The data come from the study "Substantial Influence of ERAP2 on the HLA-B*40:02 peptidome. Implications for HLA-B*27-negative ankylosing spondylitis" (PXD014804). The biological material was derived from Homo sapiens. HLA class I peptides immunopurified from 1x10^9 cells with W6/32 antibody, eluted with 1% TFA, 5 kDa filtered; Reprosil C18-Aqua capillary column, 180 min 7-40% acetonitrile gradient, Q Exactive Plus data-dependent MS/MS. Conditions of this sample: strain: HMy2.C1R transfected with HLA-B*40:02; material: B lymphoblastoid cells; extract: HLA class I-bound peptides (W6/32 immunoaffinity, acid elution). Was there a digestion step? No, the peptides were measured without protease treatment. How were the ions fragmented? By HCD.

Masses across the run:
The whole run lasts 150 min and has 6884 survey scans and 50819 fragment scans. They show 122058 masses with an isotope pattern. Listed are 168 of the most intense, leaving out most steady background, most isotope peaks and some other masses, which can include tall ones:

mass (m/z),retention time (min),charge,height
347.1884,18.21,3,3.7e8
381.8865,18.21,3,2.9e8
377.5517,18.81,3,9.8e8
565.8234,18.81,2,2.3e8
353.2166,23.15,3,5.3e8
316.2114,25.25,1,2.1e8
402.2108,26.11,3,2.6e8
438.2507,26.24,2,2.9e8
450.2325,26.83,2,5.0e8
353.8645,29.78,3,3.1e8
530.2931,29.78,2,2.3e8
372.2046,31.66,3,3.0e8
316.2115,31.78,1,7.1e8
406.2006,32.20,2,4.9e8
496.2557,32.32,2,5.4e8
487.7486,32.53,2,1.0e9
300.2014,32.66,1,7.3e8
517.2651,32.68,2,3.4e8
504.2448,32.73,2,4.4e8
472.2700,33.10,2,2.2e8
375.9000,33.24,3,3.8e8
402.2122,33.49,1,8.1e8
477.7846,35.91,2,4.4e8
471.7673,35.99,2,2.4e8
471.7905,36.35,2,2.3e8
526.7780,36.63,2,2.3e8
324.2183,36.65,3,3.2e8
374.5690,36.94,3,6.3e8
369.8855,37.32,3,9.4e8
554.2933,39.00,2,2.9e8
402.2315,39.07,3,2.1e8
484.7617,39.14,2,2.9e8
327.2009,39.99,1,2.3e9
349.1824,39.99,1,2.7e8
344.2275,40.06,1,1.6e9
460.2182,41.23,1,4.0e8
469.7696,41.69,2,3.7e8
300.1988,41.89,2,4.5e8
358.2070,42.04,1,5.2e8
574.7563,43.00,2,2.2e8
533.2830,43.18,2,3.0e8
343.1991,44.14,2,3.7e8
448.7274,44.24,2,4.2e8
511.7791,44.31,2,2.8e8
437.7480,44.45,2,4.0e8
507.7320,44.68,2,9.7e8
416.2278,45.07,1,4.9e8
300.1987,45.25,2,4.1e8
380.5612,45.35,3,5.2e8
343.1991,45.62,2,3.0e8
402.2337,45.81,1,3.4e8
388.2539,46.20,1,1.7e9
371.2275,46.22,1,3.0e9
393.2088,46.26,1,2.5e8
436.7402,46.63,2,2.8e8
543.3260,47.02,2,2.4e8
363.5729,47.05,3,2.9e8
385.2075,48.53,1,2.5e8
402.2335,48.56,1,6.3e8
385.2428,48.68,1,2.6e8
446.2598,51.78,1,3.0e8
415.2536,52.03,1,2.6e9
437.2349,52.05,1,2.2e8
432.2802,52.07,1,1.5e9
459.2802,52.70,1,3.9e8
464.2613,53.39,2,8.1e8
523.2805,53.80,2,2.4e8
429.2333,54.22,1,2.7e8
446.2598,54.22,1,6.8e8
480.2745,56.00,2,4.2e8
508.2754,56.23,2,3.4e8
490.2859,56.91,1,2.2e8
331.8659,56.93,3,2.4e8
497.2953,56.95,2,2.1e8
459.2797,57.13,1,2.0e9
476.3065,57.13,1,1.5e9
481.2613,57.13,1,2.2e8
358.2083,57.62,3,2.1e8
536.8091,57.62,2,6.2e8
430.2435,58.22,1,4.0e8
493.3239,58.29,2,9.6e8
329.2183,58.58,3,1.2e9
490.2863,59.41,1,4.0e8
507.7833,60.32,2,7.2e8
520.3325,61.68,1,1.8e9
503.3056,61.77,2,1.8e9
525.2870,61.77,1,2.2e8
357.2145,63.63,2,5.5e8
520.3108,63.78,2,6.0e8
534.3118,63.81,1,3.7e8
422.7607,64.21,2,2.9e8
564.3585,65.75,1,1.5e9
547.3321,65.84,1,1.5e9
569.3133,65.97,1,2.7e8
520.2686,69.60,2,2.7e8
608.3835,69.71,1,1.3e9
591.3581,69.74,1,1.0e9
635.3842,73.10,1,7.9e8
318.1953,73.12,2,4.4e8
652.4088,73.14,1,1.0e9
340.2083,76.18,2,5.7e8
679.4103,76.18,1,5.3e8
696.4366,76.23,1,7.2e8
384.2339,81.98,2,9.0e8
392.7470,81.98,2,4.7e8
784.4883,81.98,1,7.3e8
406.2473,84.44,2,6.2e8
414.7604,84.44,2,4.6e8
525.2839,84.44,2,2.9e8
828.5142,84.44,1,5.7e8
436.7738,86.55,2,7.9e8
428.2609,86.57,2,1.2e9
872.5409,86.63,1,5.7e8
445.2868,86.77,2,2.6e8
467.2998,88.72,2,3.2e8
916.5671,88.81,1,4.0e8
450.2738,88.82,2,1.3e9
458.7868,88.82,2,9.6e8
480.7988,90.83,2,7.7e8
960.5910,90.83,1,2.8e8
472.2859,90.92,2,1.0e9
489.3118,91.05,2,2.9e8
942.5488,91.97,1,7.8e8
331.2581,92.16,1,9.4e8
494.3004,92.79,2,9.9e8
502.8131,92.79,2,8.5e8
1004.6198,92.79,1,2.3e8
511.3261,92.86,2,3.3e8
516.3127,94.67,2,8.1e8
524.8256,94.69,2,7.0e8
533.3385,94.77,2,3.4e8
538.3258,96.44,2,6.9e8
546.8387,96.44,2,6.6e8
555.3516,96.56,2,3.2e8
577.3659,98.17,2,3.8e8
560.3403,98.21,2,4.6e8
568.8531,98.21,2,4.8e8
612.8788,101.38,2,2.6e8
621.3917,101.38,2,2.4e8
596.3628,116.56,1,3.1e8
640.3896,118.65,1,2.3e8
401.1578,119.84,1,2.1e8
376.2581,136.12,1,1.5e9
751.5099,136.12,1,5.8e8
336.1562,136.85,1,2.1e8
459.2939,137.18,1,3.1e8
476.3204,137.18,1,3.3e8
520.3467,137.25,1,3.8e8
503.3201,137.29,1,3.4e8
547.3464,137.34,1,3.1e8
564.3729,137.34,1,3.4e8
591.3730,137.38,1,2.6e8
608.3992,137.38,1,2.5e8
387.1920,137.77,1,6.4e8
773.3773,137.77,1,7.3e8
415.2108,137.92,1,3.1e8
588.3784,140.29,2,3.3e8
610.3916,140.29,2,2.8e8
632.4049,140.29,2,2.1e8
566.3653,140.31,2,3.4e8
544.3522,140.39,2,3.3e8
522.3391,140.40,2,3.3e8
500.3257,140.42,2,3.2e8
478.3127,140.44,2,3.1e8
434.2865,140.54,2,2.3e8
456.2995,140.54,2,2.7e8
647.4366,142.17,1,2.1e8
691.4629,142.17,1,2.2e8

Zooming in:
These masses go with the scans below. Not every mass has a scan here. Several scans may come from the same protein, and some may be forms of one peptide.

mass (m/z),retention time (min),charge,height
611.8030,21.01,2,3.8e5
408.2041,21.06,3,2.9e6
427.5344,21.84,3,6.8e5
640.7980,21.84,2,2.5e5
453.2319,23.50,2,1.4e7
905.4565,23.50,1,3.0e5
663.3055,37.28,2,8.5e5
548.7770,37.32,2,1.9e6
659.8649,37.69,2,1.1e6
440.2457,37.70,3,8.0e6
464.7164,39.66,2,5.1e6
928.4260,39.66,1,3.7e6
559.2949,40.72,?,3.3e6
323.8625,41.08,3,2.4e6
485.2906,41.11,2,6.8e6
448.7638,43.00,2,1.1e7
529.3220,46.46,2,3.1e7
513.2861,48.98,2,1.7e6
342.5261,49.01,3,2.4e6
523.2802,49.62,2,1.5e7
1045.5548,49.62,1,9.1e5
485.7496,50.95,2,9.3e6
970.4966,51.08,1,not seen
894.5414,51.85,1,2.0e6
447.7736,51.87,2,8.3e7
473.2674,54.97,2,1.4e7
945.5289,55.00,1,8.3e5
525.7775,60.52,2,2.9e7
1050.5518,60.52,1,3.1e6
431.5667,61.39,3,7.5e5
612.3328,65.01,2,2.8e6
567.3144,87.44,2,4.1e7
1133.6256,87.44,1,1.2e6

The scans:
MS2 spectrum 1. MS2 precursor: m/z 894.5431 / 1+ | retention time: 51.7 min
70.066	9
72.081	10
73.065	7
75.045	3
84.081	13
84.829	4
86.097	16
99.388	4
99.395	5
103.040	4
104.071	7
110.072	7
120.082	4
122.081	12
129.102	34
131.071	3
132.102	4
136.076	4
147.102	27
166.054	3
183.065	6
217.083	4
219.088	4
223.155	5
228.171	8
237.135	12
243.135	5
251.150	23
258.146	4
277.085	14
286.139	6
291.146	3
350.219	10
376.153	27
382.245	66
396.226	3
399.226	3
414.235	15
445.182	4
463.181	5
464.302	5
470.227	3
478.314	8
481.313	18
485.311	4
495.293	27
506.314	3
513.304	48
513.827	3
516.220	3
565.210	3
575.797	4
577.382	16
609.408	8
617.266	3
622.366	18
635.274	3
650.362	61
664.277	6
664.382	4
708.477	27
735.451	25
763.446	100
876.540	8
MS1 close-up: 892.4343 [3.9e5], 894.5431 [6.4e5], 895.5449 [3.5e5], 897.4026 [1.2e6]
Best candidate: ADVKVHIL - 0.99
Explained peaks:
132.102	y1+
382.245	y3+
481.313	y4+
609.408	y5+
708.477	y6+
286.139	b3+
414.235	b4+
513.304	b5+
650.362	b6+
763.446	b7+
396.226	b4-H2O+
495.293	b5-H2O+
258.146	a3+
485.311	a5+
622.366	a6+
735.451	a7+
223.155	internal HI-CO
228.171	internal VK
237.135	internal VH
251.150	internal HI
350.219	internal VHI
464.302	internal VKVH
478.314	internal KVHI
72.081	immonium V
84.081	immonium K-NH3
86.097	immonium L/I
110.072	immonium H

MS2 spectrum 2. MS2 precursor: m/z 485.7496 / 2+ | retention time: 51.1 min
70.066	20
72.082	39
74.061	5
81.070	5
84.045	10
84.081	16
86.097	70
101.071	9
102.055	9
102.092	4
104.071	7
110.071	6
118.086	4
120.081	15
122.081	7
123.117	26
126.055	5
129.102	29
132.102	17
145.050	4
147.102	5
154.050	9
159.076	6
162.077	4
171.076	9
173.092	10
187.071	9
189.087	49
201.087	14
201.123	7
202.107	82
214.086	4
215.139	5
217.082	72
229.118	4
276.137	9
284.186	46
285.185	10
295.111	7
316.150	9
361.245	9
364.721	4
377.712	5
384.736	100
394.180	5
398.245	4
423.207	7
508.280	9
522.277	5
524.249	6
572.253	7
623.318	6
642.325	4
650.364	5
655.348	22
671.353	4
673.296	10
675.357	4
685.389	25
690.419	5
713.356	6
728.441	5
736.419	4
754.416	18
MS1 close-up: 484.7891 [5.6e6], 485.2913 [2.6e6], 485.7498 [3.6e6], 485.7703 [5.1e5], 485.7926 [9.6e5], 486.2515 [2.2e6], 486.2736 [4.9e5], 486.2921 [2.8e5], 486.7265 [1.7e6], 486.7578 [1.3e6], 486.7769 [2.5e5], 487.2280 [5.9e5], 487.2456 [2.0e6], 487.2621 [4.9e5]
Best candidate: SEVFM(+15.99)KTL - 0.99
Explained peaks:
132.102	y1+
361.245	y3+
508.280	y4+
655.348	y5+
754.416	y6+
377.712	y6++
217.082	b2+
316.150	b3+
215.139	y2-H2O+
690.419	y6-CH4SO+
189.087	a2+
394.180	internal VFM(+15.99)
423.207	internal FM(+15.99)K
522.277	internal VFM(+15.99)K
72.082	immonium V
74.061	immonium T
84.045	immonium E-H2O
84.081	immonium K-NH3
86.097	immonium L/I
102.055	immonium E
120.081	immonium F

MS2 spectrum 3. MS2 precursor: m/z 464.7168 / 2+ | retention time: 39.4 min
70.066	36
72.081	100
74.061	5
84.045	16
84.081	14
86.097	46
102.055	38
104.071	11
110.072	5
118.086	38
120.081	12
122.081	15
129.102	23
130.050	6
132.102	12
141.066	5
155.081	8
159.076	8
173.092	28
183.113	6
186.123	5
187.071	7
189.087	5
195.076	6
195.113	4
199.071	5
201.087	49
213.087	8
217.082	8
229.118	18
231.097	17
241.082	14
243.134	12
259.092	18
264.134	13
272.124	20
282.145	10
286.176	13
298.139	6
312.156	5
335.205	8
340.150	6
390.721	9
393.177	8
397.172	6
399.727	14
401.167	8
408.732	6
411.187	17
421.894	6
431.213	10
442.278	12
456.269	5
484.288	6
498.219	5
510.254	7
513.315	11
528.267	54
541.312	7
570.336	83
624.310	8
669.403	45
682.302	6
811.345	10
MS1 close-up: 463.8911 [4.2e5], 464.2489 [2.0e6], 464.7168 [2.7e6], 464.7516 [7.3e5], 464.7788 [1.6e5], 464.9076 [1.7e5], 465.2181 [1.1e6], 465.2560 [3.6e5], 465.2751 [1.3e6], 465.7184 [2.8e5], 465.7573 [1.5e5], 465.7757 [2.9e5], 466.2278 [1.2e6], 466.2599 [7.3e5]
Best candidate: AEAEPPSEV - 0.99
Explained peaks:
118.086	y1+
431.213	y4+
528.267	y5+
201.087	b2+
272.124	b3+
401.167	b4+
498.219	b5+
682.302	b7+
811.345	b8+
229.118	y2-H2O+
510.254	y5-H2O+
173.092	a2+
264.134	internal PPS-H2O
282.145	internal PPS
298.139	internal AEP
411.187	internal EPPS
70.066	immonium P
72.081	immonium V
84.045	immonium E-H2O
102.055	immonium E

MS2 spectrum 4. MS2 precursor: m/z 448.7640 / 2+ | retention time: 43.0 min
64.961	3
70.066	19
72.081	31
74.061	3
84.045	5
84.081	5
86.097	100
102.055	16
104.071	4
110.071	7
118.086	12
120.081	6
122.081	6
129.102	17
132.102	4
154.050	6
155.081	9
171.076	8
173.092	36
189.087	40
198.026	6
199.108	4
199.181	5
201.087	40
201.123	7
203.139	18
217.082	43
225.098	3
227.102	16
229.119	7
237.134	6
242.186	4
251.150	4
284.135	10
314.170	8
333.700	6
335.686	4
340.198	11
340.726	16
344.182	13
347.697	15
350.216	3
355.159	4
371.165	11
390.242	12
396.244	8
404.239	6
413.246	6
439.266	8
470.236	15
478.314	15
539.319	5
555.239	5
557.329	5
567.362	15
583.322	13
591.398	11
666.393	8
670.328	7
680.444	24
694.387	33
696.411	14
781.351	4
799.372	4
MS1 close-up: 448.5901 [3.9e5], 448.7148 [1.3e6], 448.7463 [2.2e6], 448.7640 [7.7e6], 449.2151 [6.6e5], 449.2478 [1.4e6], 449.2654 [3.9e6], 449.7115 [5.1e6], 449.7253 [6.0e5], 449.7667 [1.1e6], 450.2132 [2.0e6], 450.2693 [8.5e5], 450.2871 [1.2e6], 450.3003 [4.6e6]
Best candidate: SELKVHLA - 0.99
Explained peaks:
203.139	y2+
340.198	y3+
439.266	y4+
567.362	y5+
680.444	y6+
340.726	y6++
217.082	b2+
557.329	b5+
694.387	b6+
347.697	b6++
404.239	b7++
396.244	y7-H2O++
539.319	b5-H2O+
189.087	a2+
666.393	a6+
237.134	internal VH
242.186	internal LK
251.150	internal HL
350.216	internal VHL
478.314	internal LKVH
72.081	immonium V
84.045	immonium E-H2O
84.081	immonium K-NH3
86.097	immonium L/I
102.055	immonium E
110.071	immonium H
Probably mixed in: AELLVSHGA (2+), giving b2+ 201.087, y3+ 284.135, b3+ 314.170, y4+ 371.165, y5+ 470.236, y6+ 583.322

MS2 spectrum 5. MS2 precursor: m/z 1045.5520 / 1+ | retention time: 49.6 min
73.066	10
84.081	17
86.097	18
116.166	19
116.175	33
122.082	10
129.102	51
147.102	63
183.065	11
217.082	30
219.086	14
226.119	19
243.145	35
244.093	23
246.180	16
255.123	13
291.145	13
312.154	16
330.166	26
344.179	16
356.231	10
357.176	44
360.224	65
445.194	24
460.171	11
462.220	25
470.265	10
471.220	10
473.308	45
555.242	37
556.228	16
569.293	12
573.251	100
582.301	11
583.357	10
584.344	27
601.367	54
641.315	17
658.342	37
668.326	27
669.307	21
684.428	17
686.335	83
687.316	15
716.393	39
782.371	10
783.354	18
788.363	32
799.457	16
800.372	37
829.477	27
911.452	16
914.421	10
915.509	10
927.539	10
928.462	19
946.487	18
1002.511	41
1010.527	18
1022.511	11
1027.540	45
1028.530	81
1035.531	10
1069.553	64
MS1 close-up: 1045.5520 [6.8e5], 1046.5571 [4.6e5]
Best candidate: SEIDQINKV - 0.99
Explained peaks:
246.180	y2+
360.224	y3+
473.308	y4+
601.367	y5+
716.393	y6+
829.477	y7+
217.082	b2+
330.166	b3+
445.194	b4+
573.251	b5+
686.335	b6+
800.372	b7+
584.344	y5-NH3+
555.242	b5-H2O+
556.228	b5-NH3+
668.326	b6-H2O+
669.307	b6-NH3+
782.371	b7-H2O+
783.354	b7-NH3+
911.452	b8-NH3+
658.342	a6+
1027.540	prec-H2O+
1028.530	prec-NH3+
243.145	internal NK
244.093	internal DQ
356.231	internal INK
357.176	internal IDQ
471.220	internal DQIN
84.081	immonium K-NH3
86.097	immonium L/I

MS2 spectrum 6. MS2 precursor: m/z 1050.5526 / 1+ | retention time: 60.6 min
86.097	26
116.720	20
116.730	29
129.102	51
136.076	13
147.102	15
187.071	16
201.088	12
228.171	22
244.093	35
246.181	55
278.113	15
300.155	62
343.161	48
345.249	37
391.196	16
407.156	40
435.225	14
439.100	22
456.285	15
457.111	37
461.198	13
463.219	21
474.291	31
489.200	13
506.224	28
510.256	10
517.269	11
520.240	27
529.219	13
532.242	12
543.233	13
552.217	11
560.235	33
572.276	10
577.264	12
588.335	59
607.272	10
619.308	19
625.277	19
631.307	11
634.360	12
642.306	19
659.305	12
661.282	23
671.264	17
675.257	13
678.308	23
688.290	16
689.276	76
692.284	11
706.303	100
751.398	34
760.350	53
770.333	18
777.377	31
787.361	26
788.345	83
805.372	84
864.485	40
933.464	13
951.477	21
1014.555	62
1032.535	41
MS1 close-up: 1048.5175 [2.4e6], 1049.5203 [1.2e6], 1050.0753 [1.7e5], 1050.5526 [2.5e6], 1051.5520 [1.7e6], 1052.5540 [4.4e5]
Best candidate: GELYNEVKV - 0.99
Explained peaks:
246.181	y2+
345.249	y3+
474.291	y4+
588.335	y5+
751.398	y6+
864.485	y7+
187.071	b2+
300.155	b3+
463.219	b4+
577.264	b5+
706.303	b6+
805.372	b7+
933.464	b8+
228.171	y2-H2O+
456.285	y4-H2O+
560.235	b5-NH3+
688.290	b6-H2O+
689.276	b6-NH3+
787.361	b7-H2O+
788.345	b7-NH3+
435.225	a4+
678.308	a6+
777.377	a7+
1032.535	prec-H2O+
244.093	internal NE
278.113	internal YN
343.161	internal NEV
391.196	internal LYN
407.156	internal YNE
506.224	internal YNEV
520.240	internal ELYN
86.097	immonium L/I
136.076	immonium Y

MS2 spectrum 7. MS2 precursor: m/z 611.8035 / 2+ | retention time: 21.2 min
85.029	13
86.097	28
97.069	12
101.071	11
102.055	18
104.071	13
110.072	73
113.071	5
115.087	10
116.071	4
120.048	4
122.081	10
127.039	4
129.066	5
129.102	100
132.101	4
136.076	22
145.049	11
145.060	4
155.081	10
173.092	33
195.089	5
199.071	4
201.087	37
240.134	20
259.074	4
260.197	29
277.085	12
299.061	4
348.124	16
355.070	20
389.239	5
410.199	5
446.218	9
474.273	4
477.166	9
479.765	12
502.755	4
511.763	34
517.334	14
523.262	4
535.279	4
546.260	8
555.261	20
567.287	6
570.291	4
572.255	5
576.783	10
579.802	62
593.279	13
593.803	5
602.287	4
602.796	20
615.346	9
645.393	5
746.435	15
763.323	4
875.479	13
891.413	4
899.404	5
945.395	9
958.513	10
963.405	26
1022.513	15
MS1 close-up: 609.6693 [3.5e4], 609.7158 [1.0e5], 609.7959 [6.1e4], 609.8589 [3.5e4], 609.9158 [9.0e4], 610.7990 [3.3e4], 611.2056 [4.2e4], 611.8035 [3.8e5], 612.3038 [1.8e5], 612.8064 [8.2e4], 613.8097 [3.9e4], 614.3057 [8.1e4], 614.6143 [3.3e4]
Best candidate: AEM(+15.99)ETQKEKI - 0.99
Explained peaks:
132.101	y1+
260.197	y2+
389.239	y3+
517.334	y4+
645.393	y5+
746.435	y6+
875.479	y7+
1022.513	y8+
511.763	y8++
201.087	b2+
348.124	b3+
477.166	b4+
963.405	b8+
546.260	b9++
479.765	y8-CH4SO++
502.755	y8-H2O++
567.287	y9-H2O++
899.404	b8-CH4SO+
945.395	b8-H2O+
173.092	a2+
579.802	prec-CH4SO++
602.796	prec-H2O++
86.097	immonium L/I
101.071	immonium Q
102.055	immonium E

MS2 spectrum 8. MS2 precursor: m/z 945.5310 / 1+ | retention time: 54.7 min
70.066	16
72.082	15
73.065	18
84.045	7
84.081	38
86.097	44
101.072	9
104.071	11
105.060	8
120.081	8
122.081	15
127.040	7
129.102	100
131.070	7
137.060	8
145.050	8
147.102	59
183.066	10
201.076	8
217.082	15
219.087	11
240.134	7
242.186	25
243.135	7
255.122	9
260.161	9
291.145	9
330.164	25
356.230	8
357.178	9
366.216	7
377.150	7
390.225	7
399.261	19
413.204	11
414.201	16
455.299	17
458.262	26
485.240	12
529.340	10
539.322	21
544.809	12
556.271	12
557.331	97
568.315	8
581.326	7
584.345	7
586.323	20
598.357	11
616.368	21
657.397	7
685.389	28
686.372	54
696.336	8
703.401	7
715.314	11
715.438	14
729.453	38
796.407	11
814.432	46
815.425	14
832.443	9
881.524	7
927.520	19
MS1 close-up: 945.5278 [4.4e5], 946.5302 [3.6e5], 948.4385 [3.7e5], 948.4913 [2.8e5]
Best candidate: TDIKVEQL - 0.90
Explained peaks:
260.161	y2+
616.368	y5+
729.453	y6+
217.082	b2+
330.164	b3+
458.262	b4+
557.331	b5+
686.372	b6+
814.432	b7+
598.357	y5-H2O+
539.322	b5-H2O+
927.520	prec-H2O+
357.178	internal VEQ
72.082	immonium V
84.045	immonium E-H2O
84.081	immonium K-NH3
86.097	immonium L/I
101.072	immonium Q

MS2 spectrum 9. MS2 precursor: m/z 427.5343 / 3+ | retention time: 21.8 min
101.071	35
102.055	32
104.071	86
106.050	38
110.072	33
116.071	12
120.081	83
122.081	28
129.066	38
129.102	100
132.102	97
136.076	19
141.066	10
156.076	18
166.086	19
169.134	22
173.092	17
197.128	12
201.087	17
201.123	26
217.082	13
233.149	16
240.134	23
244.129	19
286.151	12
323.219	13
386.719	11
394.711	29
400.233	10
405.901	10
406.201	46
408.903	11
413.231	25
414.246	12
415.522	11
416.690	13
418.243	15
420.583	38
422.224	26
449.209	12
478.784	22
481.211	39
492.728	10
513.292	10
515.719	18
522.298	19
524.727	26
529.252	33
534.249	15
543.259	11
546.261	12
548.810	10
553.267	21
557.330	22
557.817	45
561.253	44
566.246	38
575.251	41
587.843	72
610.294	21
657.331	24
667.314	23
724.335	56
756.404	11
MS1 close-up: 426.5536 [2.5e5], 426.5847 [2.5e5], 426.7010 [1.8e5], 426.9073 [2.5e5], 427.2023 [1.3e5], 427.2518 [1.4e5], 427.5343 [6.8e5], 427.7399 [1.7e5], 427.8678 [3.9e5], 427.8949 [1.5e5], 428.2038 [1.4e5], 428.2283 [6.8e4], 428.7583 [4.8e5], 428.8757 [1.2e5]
Best candidate: RERDQM(+15.99)ESTL - 0.99
Explained peaks:
132.102	y1+
233.149	y2+
286.151	b2+
416.690	b6++
481.211	b7++
524.727	b8++
575.251	b9++
515.719	b8-H2O++
566.246	b9-H2O++
406.201	prec-CH4SO+++
101.071	immonium Q
102.055	immonium E

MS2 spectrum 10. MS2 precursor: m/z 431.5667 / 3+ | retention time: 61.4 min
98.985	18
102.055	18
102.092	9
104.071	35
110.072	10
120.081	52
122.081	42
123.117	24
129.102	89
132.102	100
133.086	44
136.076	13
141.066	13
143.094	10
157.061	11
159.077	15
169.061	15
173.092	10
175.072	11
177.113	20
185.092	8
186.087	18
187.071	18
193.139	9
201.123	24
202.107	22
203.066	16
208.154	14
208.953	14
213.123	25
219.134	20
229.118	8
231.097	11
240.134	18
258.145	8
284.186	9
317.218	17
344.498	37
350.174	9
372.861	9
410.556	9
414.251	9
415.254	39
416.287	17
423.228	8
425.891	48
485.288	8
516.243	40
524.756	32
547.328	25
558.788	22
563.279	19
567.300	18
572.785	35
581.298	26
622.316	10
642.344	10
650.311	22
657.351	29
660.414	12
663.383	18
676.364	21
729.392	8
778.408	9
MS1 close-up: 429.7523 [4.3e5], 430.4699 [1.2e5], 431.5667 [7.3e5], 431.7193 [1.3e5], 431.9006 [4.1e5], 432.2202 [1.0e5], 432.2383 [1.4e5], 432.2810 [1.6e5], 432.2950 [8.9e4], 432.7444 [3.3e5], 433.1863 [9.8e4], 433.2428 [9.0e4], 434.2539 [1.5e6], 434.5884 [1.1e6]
Best candidate: KEKEDFRDLI - 0.80; KEKEKASWSSL - 0.15
Explained peaks, taking the likeliest candidate:
132.102	y1+
663.383	y5+
778.408	y6+
258.145	b2+
524.756	b8++
581.298	b9++
240.134	b2-H2O+
516.243	b8-NH3++
572.785	b9-NH3++
425.891	prec-NH3+++
102.055	immonium E
120.081	immonium F

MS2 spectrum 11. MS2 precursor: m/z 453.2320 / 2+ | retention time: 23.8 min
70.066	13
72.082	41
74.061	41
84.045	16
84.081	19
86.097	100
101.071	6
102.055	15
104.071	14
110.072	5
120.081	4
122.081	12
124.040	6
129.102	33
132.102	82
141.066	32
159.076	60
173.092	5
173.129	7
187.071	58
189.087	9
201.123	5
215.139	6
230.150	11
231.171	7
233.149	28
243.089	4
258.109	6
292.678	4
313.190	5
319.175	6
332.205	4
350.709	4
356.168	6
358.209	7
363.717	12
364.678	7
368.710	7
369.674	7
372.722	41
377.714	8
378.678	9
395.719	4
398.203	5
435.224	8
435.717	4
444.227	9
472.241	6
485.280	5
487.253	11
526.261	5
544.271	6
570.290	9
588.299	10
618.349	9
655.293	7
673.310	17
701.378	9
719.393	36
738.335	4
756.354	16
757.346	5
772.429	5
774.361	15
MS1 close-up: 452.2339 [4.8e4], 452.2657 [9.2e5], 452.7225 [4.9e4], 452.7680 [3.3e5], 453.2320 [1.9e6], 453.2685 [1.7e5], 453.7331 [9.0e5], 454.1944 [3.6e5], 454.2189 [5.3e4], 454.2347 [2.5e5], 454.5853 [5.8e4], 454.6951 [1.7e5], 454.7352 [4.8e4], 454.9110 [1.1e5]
Best candidate: GETKQETL - 0.99
Explained peaks:
132.102	y1+
233.149	y2+
618.349	y5+
719.393	y6+
187.071	b2+
544.271	b5+
673.310	b6+
774.361	b7+
215.139	y2-H2O+
472.241	y4-H2O+
701.378	y6-H2O+
398.203	b4-H2O+
526.261	b5-H2O+
756.354	b7-H2O+
378.678	b7-H2O++
159.076	a2+
444.227	prec-H2O++
230.150	internal TK
258.109	internal QE
358.209	internal TKQ
487.253	internal ETKQ
74.061	immonium T
84.045	immonium E-H2O
84.081	immonium K-NH3
86.097	immonium L/I
101.071	immonium Q
102.055	immonium E

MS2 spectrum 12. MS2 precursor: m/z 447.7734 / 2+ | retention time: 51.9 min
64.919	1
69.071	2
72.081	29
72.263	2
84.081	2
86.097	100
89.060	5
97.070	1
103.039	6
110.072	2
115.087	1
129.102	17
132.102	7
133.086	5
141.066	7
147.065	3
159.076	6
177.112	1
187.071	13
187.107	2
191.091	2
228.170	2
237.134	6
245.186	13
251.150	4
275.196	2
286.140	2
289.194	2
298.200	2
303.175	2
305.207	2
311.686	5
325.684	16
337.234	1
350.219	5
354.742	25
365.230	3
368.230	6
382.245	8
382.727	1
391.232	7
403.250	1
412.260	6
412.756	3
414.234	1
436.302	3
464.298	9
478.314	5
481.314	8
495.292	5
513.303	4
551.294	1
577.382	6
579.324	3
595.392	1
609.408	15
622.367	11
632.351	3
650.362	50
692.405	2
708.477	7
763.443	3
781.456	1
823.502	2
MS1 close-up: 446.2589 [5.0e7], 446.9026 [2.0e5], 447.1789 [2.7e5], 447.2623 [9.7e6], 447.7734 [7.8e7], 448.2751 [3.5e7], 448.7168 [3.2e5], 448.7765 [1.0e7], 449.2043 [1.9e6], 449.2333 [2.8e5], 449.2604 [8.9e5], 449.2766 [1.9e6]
The same neutral mass as scan 1, at another charge and at about the same time. The peaks in common include scan 1's b5+, b6+, b7+, y1+, y3+, y4+, y5+ and y6+.
Best candidate: ADVKVHIL - 0.99
Explained peaks:
132.102	y1+
245.186	y2+
382.245	y3+
481.314	y4+
609.408	y5+
305.207	y5++
708.477	y6+
354.742	y6++
823.502	y7+
412.260	y7++
187.071	b2+
286.140	b3+
414.234	b4+
513.303	b5+
650.362	b6+
325.684	b6++
763.443	b7+
403.250	y7-H2O++
495.292	b5-H2O+
632.351	b6-H2O+
159.076	a2+
622.367	a6+
228.170	internal VK
237.134	internal VH
251.150	internal HI
350.219	internal VHI
365.230	internal KVH
464.298	internal VKVH
478.314	internal KVHI
72.081	immonium V
84.081	immonium K-NH3
86.097	immonium L/I
110.072	immonium H

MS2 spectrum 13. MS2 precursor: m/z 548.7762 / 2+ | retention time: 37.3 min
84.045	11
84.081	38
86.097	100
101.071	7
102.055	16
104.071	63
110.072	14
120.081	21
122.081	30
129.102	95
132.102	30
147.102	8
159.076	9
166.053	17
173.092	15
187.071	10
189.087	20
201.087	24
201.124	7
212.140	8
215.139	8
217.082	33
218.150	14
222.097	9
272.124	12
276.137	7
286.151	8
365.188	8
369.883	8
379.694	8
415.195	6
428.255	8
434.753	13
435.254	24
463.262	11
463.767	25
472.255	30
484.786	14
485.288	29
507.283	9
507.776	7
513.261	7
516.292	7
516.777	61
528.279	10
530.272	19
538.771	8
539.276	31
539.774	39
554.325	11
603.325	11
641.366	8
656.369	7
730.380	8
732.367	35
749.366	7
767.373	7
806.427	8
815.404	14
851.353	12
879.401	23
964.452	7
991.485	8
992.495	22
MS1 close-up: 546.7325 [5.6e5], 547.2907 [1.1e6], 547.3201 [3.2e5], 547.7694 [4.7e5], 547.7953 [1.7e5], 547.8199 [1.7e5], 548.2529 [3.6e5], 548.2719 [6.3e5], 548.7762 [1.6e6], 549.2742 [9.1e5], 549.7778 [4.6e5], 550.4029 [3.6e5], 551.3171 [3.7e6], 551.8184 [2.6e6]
Best candidate: RELGFEM(+15.99)KA - 0.70
Explained peaks:
218.150	y2+
365.188	y3+
286.151	b2+
603.325	b5+
732.367	b6+
879.401	b7+
201.124	y2-NH3+
815.404	b7-CH4SO+
516.777	prec-CH4SO++
539.774	prec-H2O++
84.045	immonium E-H2O
84.081	immonium K-NH3
86.097	immonium L/I
102.055	immonium E
120.081	immonium F

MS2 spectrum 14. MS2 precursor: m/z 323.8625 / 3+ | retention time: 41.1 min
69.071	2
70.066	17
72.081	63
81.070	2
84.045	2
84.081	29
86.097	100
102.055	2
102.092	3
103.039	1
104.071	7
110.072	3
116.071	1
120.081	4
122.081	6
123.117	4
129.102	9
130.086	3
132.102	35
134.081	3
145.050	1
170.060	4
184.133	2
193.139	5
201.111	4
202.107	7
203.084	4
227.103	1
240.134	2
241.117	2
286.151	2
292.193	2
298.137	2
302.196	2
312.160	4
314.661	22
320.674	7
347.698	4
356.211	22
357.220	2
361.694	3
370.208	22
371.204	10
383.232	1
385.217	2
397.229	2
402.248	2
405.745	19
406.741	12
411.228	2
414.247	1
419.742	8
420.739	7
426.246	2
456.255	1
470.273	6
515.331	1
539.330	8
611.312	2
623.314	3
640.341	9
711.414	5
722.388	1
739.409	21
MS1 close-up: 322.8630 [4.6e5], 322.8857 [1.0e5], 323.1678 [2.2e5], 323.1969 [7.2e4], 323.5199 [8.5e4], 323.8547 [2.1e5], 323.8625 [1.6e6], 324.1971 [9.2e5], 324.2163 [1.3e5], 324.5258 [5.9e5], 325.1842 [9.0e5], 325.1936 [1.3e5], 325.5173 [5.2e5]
Best candidate: KERPEVVL - 0.99
Explained peaks:
132.102	y1+
414.247	b3+
640.341	b5+
320.674	b5++
739.409	b6+
370.208	b6++
419.742	b7++
240.134	b2-H2O+
241.117	b2-NH3+
623.314	b5-NH3+
312.160	b5-NH3++
722.388	b6-NH3+
361.694	b6-NH3++
411.228	b7-NH3++
711.414	a6+
227.103	internal PE
286.151	internal ER
70.066	immonium P
72.081	immonium V
84.045	immonium E-H2O
84.081	immonium K-NH3
86.097	immonium L/I
102.055	immonium E

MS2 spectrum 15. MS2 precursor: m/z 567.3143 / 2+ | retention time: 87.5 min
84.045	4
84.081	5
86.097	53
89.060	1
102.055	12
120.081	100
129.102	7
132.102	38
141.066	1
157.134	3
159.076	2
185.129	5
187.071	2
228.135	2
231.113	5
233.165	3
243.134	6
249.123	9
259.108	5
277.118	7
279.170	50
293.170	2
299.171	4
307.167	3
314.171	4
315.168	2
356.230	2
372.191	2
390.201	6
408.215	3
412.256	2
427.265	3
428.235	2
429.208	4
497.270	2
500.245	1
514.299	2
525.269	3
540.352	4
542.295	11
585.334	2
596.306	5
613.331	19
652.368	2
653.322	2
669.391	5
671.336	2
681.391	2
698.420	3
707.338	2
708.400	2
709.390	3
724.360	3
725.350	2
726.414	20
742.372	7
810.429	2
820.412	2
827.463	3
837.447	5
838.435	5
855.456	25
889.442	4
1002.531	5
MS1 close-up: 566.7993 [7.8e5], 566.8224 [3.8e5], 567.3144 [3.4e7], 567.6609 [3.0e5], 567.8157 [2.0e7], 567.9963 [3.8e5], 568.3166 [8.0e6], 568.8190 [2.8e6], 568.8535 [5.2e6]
Best candidate: GEKNIAIEFL - 0.99
Explained peaks:
132.102	y1+
279.170	y2+
408.215	y3+
187.071	b2+
315.168	b3+
429.208	b4+
542.295	b5+
613.331	b6+
307.167	b6++
726.414	b7+
855.456	b8+
428.235	b8++
1002.531	b9+
390.201	y3-H2O+
525.269	b5-NH3+
596.306	b6-NH3+
708.400	b7-H2O+
709.390	b7-NH3+
837.447	b8-H2O+
838.435	b8-NH3+
159.076	a2+
514.299	a5+
585.334	a6+
698.420	a7+
827.463	a8+
157.134	internal IA-CO
185.129	internal IA
228.135	internal NI
243.134	internal IE
249.123	internal EF-CO
259.108	internal EF-H2O
277.118	internal EF
299.171	internal NIA
314.171	internal AIE
356.230	internal KNI
412.256	internal NIAI
427.265	internal KNIA
84.045	immonium E-H2O
84.081	immonium K-NH3
86.097	immonium L/I
102.055	immonium E
120.081	immonium F

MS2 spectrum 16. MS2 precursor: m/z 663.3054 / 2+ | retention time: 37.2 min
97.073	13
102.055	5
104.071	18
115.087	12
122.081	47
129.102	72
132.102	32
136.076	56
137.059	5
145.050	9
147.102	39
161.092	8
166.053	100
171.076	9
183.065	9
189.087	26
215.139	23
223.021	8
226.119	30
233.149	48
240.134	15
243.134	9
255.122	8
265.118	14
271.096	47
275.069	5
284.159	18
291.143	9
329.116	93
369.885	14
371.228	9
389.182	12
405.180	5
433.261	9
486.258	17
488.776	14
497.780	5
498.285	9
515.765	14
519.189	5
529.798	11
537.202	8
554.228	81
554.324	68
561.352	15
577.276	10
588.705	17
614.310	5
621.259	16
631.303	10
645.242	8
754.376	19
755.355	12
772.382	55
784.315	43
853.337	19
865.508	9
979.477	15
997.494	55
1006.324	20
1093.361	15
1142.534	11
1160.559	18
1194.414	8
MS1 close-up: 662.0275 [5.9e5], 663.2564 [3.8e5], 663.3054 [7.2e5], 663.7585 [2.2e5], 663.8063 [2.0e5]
Best candidate: KELDQGTPQYM(+15.99) - 0.99
Explained peaks:
166.053	y1+
329.116	y2+
554.228	y4+
371.228	b3+
486.258	b4+
614.310	b5+
772.382	b7+
997.494	b9+
1160.559	b10+
265.118	y2-CH4SO+
537.202	y4-NH3+
240.134	b2-H2O+
754.376	b7-H2O+
755.355	b7-NH3+
979.477	b9-H2O+
631.303	prec-CH4SO++
389.182	internal PQY
102.055	immonium E
136.076	immonium Y

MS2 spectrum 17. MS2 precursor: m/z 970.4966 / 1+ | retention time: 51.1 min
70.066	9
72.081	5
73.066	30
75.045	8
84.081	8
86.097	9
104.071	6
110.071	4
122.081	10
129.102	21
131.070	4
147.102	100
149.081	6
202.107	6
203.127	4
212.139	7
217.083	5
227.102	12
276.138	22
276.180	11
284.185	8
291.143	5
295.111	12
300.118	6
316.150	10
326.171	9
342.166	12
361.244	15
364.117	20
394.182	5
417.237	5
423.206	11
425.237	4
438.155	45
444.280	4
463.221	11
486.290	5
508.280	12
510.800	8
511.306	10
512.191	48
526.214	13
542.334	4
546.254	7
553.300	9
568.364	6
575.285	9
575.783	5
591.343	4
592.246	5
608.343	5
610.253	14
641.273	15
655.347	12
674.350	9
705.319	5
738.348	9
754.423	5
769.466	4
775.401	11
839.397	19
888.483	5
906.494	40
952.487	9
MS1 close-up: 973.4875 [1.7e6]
Same neutral mass as scan 2, at another charge and at about the same time. Shared peaks include that scan's b2+, b3+, y3+, y4+, y5+ and y6+.
Best candidate: SEVFM(+15.99)KTL - 0.99
Explained peaks:
361.244	y3+
508.280	y4+
655.347	y5+
754.423	y6+
217.083	b2+
316.150	b3+
463.221	b4+
610.253	b5+
738.348	b6+
839.397	b7+
444.280	y4-CH4SO+
546.254	b5-CH4SO+
592.246	b5-H2O+
674.350	b6-CH4SO+
775.401	b7-CH4SO+
906.494	prec-CH4SO+
952.487	prec-H2O+
72.081	immonium V
84.081	immonium K-NH3
86.097	immonium L/I

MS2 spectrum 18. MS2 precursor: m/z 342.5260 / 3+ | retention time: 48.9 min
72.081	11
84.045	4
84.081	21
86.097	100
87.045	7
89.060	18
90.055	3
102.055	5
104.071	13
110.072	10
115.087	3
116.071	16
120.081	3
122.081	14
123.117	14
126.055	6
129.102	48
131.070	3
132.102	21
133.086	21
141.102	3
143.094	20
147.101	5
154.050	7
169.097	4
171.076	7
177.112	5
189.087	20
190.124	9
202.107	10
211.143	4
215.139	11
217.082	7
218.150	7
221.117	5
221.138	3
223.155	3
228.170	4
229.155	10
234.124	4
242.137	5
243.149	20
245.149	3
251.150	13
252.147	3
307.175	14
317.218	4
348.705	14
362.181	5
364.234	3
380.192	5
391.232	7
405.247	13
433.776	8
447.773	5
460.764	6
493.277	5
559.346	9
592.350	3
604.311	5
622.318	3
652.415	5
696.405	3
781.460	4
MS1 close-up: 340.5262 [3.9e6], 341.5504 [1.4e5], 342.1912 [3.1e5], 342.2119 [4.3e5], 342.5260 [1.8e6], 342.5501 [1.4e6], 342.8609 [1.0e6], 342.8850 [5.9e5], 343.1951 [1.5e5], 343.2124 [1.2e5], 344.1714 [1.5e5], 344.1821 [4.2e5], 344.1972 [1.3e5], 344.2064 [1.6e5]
Best candidate: SELHLEVKA - 0.99
Explained peaks:
90.055	y1+
218.150	y2+
317.218	y3+
559.346	y5+
696.405	y6+
348.705	y6++
405.247	y7++
217.082	b2+
460.764	y8-H2O++
189.087	a2+
362.181	internal ELH-H2O
364.234	internal LHL
380.192	internal ELH
493.277	internal ELHL
72.081	immonium V
84.045	immonium E-H2O
84.081	immonium K-NH3
86.097	immonium L/I
102.055	immonium E
110.072	immonium H

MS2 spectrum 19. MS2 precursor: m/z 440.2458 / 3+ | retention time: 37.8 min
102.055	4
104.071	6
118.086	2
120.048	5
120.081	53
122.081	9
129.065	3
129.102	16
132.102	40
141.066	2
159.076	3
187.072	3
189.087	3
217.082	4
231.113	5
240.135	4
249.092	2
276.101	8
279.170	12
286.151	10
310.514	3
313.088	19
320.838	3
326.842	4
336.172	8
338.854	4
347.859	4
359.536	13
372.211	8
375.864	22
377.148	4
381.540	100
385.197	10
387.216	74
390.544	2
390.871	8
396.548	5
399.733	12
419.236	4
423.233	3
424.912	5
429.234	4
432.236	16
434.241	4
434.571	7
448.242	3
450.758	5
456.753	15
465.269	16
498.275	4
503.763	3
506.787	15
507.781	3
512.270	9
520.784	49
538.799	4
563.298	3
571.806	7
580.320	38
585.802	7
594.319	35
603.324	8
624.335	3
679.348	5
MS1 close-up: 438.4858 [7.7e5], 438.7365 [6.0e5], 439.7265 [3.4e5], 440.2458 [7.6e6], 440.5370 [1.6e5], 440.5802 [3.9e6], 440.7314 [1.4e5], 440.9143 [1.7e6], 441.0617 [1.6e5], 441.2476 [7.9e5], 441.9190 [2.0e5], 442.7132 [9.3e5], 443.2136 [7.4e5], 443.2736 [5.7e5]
Best candidate: REIRKDNQFL - 0.99
Explained peaks:
132.102	y1+
279.170	y2+
286.151	b2+
399.733	b6++
456.753	b7++
520.784	b8++
594.319	b9++
448.242	b7-NH3++
512.270	b8-NH3++
585.802	b9-NH3++
434.241	prec-H2O+++
434.571	prec-NH3+++
102.055	immonium E
120.081	immonium F

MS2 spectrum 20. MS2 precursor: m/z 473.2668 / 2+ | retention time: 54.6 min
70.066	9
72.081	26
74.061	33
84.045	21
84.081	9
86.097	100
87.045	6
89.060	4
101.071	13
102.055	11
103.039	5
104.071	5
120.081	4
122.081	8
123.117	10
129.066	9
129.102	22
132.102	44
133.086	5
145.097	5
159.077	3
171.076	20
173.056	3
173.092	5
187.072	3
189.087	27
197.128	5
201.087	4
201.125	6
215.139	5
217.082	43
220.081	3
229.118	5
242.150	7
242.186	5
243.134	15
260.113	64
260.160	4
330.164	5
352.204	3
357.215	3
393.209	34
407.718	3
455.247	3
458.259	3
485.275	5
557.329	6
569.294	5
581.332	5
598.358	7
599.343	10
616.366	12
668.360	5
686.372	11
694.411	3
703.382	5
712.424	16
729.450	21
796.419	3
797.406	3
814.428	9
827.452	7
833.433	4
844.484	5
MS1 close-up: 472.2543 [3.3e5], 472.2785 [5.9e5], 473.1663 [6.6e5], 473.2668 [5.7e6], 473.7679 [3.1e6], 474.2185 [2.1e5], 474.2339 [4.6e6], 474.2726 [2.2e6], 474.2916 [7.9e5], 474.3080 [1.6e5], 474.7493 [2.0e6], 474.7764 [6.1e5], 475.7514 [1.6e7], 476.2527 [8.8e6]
Same neutral mass as scan 8, at another charge and at about the same time. The peaks in common include scan 8's b3+, b4+, b5+, b6+, b7+, y2+, y5+ and y6+.
Best candidate: TDIKVEQL - 0.99
Explained peaks:
132.102	y1+
260.160	y2+
616.366	y5+
729.450	y6+
844.484	y7+
217.082	b2+
330.164	b3+
458.259	b4+
557.329	b5+
686.372	b6+
814.428	b7+
407.718	b7++
242.150	y2-H2O+
243.134	y2-NH3+
598.358	y5-H2O+
599.343	y5-NH3+
712.424	y6-NH3+
827.452	y7-NH3+
668.360	b6-H2O+
796.419	b7-H2O+
797.406	b7-NH3+
74.061	a1+
189.087	a2+
201.125	internal DI-CO
229.118	internal DI
242.186	internal IK
357.215	internal DIK
485.275	internal KVEQ
72.081	immonium V
84.045	immonium E-H2O
84.081	immonium K-NH3
86.097	immonium L/I
101.071	immonium Q
102.055	immonium E

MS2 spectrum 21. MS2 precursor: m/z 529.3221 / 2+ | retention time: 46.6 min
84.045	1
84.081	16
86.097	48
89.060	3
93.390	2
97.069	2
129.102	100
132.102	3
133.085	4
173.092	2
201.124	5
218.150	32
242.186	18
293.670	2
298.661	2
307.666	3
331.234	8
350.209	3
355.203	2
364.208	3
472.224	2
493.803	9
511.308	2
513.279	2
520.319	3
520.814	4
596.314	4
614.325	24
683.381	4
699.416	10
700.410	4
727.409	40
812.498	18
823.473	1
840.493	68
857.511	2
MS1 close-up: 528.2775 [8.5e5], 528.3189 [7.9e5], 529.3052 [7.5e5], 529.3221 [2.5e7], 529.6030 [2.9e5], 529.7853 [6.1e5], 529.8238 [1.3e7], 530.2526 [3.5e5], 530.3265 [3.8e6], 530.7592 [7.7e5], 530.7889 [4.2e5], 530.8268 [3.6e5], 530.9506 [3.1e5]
Best candidate: REINTILKA - 0.98
Explained peaks:
218.150	y2+
331.234	y3+
513.279	b4+
614.325	b5+
307.666	b5++
727.409	b6+
364.208	b6++
840.493	b7+
201.124	y2-NH3+
596.314	b5-H2O+
298.661	b5-H2O++
355.203	b6-H2O++
823.473	b7-NH3+
699.416	a6+
812.498	a7+
520.319	prec-H2O++
242.186	internal LK
84.045	immonium E-H2O
84.081	immonium K-NH3
86.097	immonium L/I

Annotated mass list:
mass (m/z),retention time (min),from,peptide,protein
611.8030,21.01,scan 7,AEM(+15.99)ETQKEKI,SMC4
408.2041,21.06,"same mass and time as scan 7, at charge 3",AEM(+15.99)ETQKEKI,SMC4
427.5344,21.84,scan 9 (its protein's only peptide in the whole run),RERDQM(+15.99)ESTL,KIAA2013 (rests on one peptide)
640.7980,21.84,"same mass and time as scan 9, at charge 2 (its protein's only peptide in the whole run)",RERDQM(+15.99)ESTL,KIAA2013 (rests on one peptide)
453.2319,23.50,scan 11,GETKQETL,DAPK3
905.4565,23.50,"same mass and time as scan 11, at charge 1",GETKQETL,DAPK3
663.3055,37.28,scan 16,KELDQGTPQYM(+15.99),PACSIN2
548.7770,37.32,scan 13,RELGFEM(+15.99)KA (uncertain),"NOP14, if the peptide is right"
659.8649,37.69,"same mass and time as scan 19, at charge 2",REIRKDNQFL,NOP14
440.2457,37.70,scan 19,REIRKDNQFL,NOP14
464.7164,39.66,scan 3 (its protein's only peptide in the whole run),AEAEPPSEV,EXOSC9 (rests on one peptide)
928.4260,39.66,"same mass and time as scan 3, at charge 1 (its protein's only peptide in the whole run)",AEAEPPSEV,EXOSC9 (rests on one peptide)
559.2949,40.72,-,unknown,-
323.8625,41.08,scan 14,KERPEVVL,IP6K2
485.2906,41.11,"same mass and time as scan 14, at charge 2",KERPEVVL,IP6K2
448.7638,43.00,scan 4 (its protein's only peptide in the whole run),SELKVHLA,CENPM (rests on one peptide)
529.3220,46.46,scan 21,REINTILKA,CDK11A (or a close relative)
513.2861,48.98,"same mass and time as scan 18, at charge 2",SELHLEVKA,PACSIN2
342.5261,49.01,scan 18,SELHLEVKA,PACSIN2
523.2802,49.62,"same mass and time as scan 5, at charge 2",SEIDQINKV,CDK11A (or a close relative)
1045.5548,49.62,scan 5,SEIDQINKV,CDK11A (or a close relative)
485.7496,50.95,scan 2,SEVFM(+15.99)KTL,POLR2D
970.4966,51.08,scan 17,SEVFM(+15.99)KTL,POLR2D
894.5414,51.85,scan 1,ADVKVHIL,PNO1
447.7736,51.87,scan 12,ADVKVHIL,PNO1
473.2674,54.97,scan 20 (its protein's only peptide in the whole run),TDIKVEQL,ARHGAP5 (rests on one peptide)
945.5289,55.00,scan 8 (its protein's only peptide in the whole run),TDIKVEQL,ARHGAP5 (rests on one peptide)
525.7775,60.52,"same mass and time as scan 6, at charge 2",GELYNEVKV,NUDC
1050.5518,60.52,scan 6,GELYNEVKV,NUDC
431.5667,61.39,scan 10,KEKEDFRDLI (uncertain),"NAE1, if the peptide is right"
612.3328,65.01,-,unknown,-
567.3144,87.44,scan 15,GEKNIAIEFL,SMC4
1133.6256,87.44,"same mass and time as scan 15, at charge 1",GEKNIAIEFL,SMC4

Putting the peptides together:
- Scans 5 and 21: 2 peptides of Cyclin-dependent kinase 11A (CDK11A, Q9UQ88). These scans cover residues 472-480 and 630-638 of its 783 residues. Each could also come from a close relative.
- Scans 7 and 15: 2 peptides of Structural maintenance of chromosomes protein 4 (SMC4, Q9NTJ3). These scans cover residues 300-309 and 335-344 of its 1288 residues.
- Scans 16 and 18: 2 peptides of Protein kinase C and casein kinase substrate in neurons protein 2 (PACSIN2, Q9UNF0). These scans cover residues 94-102 and 213-223 of its 486 residues.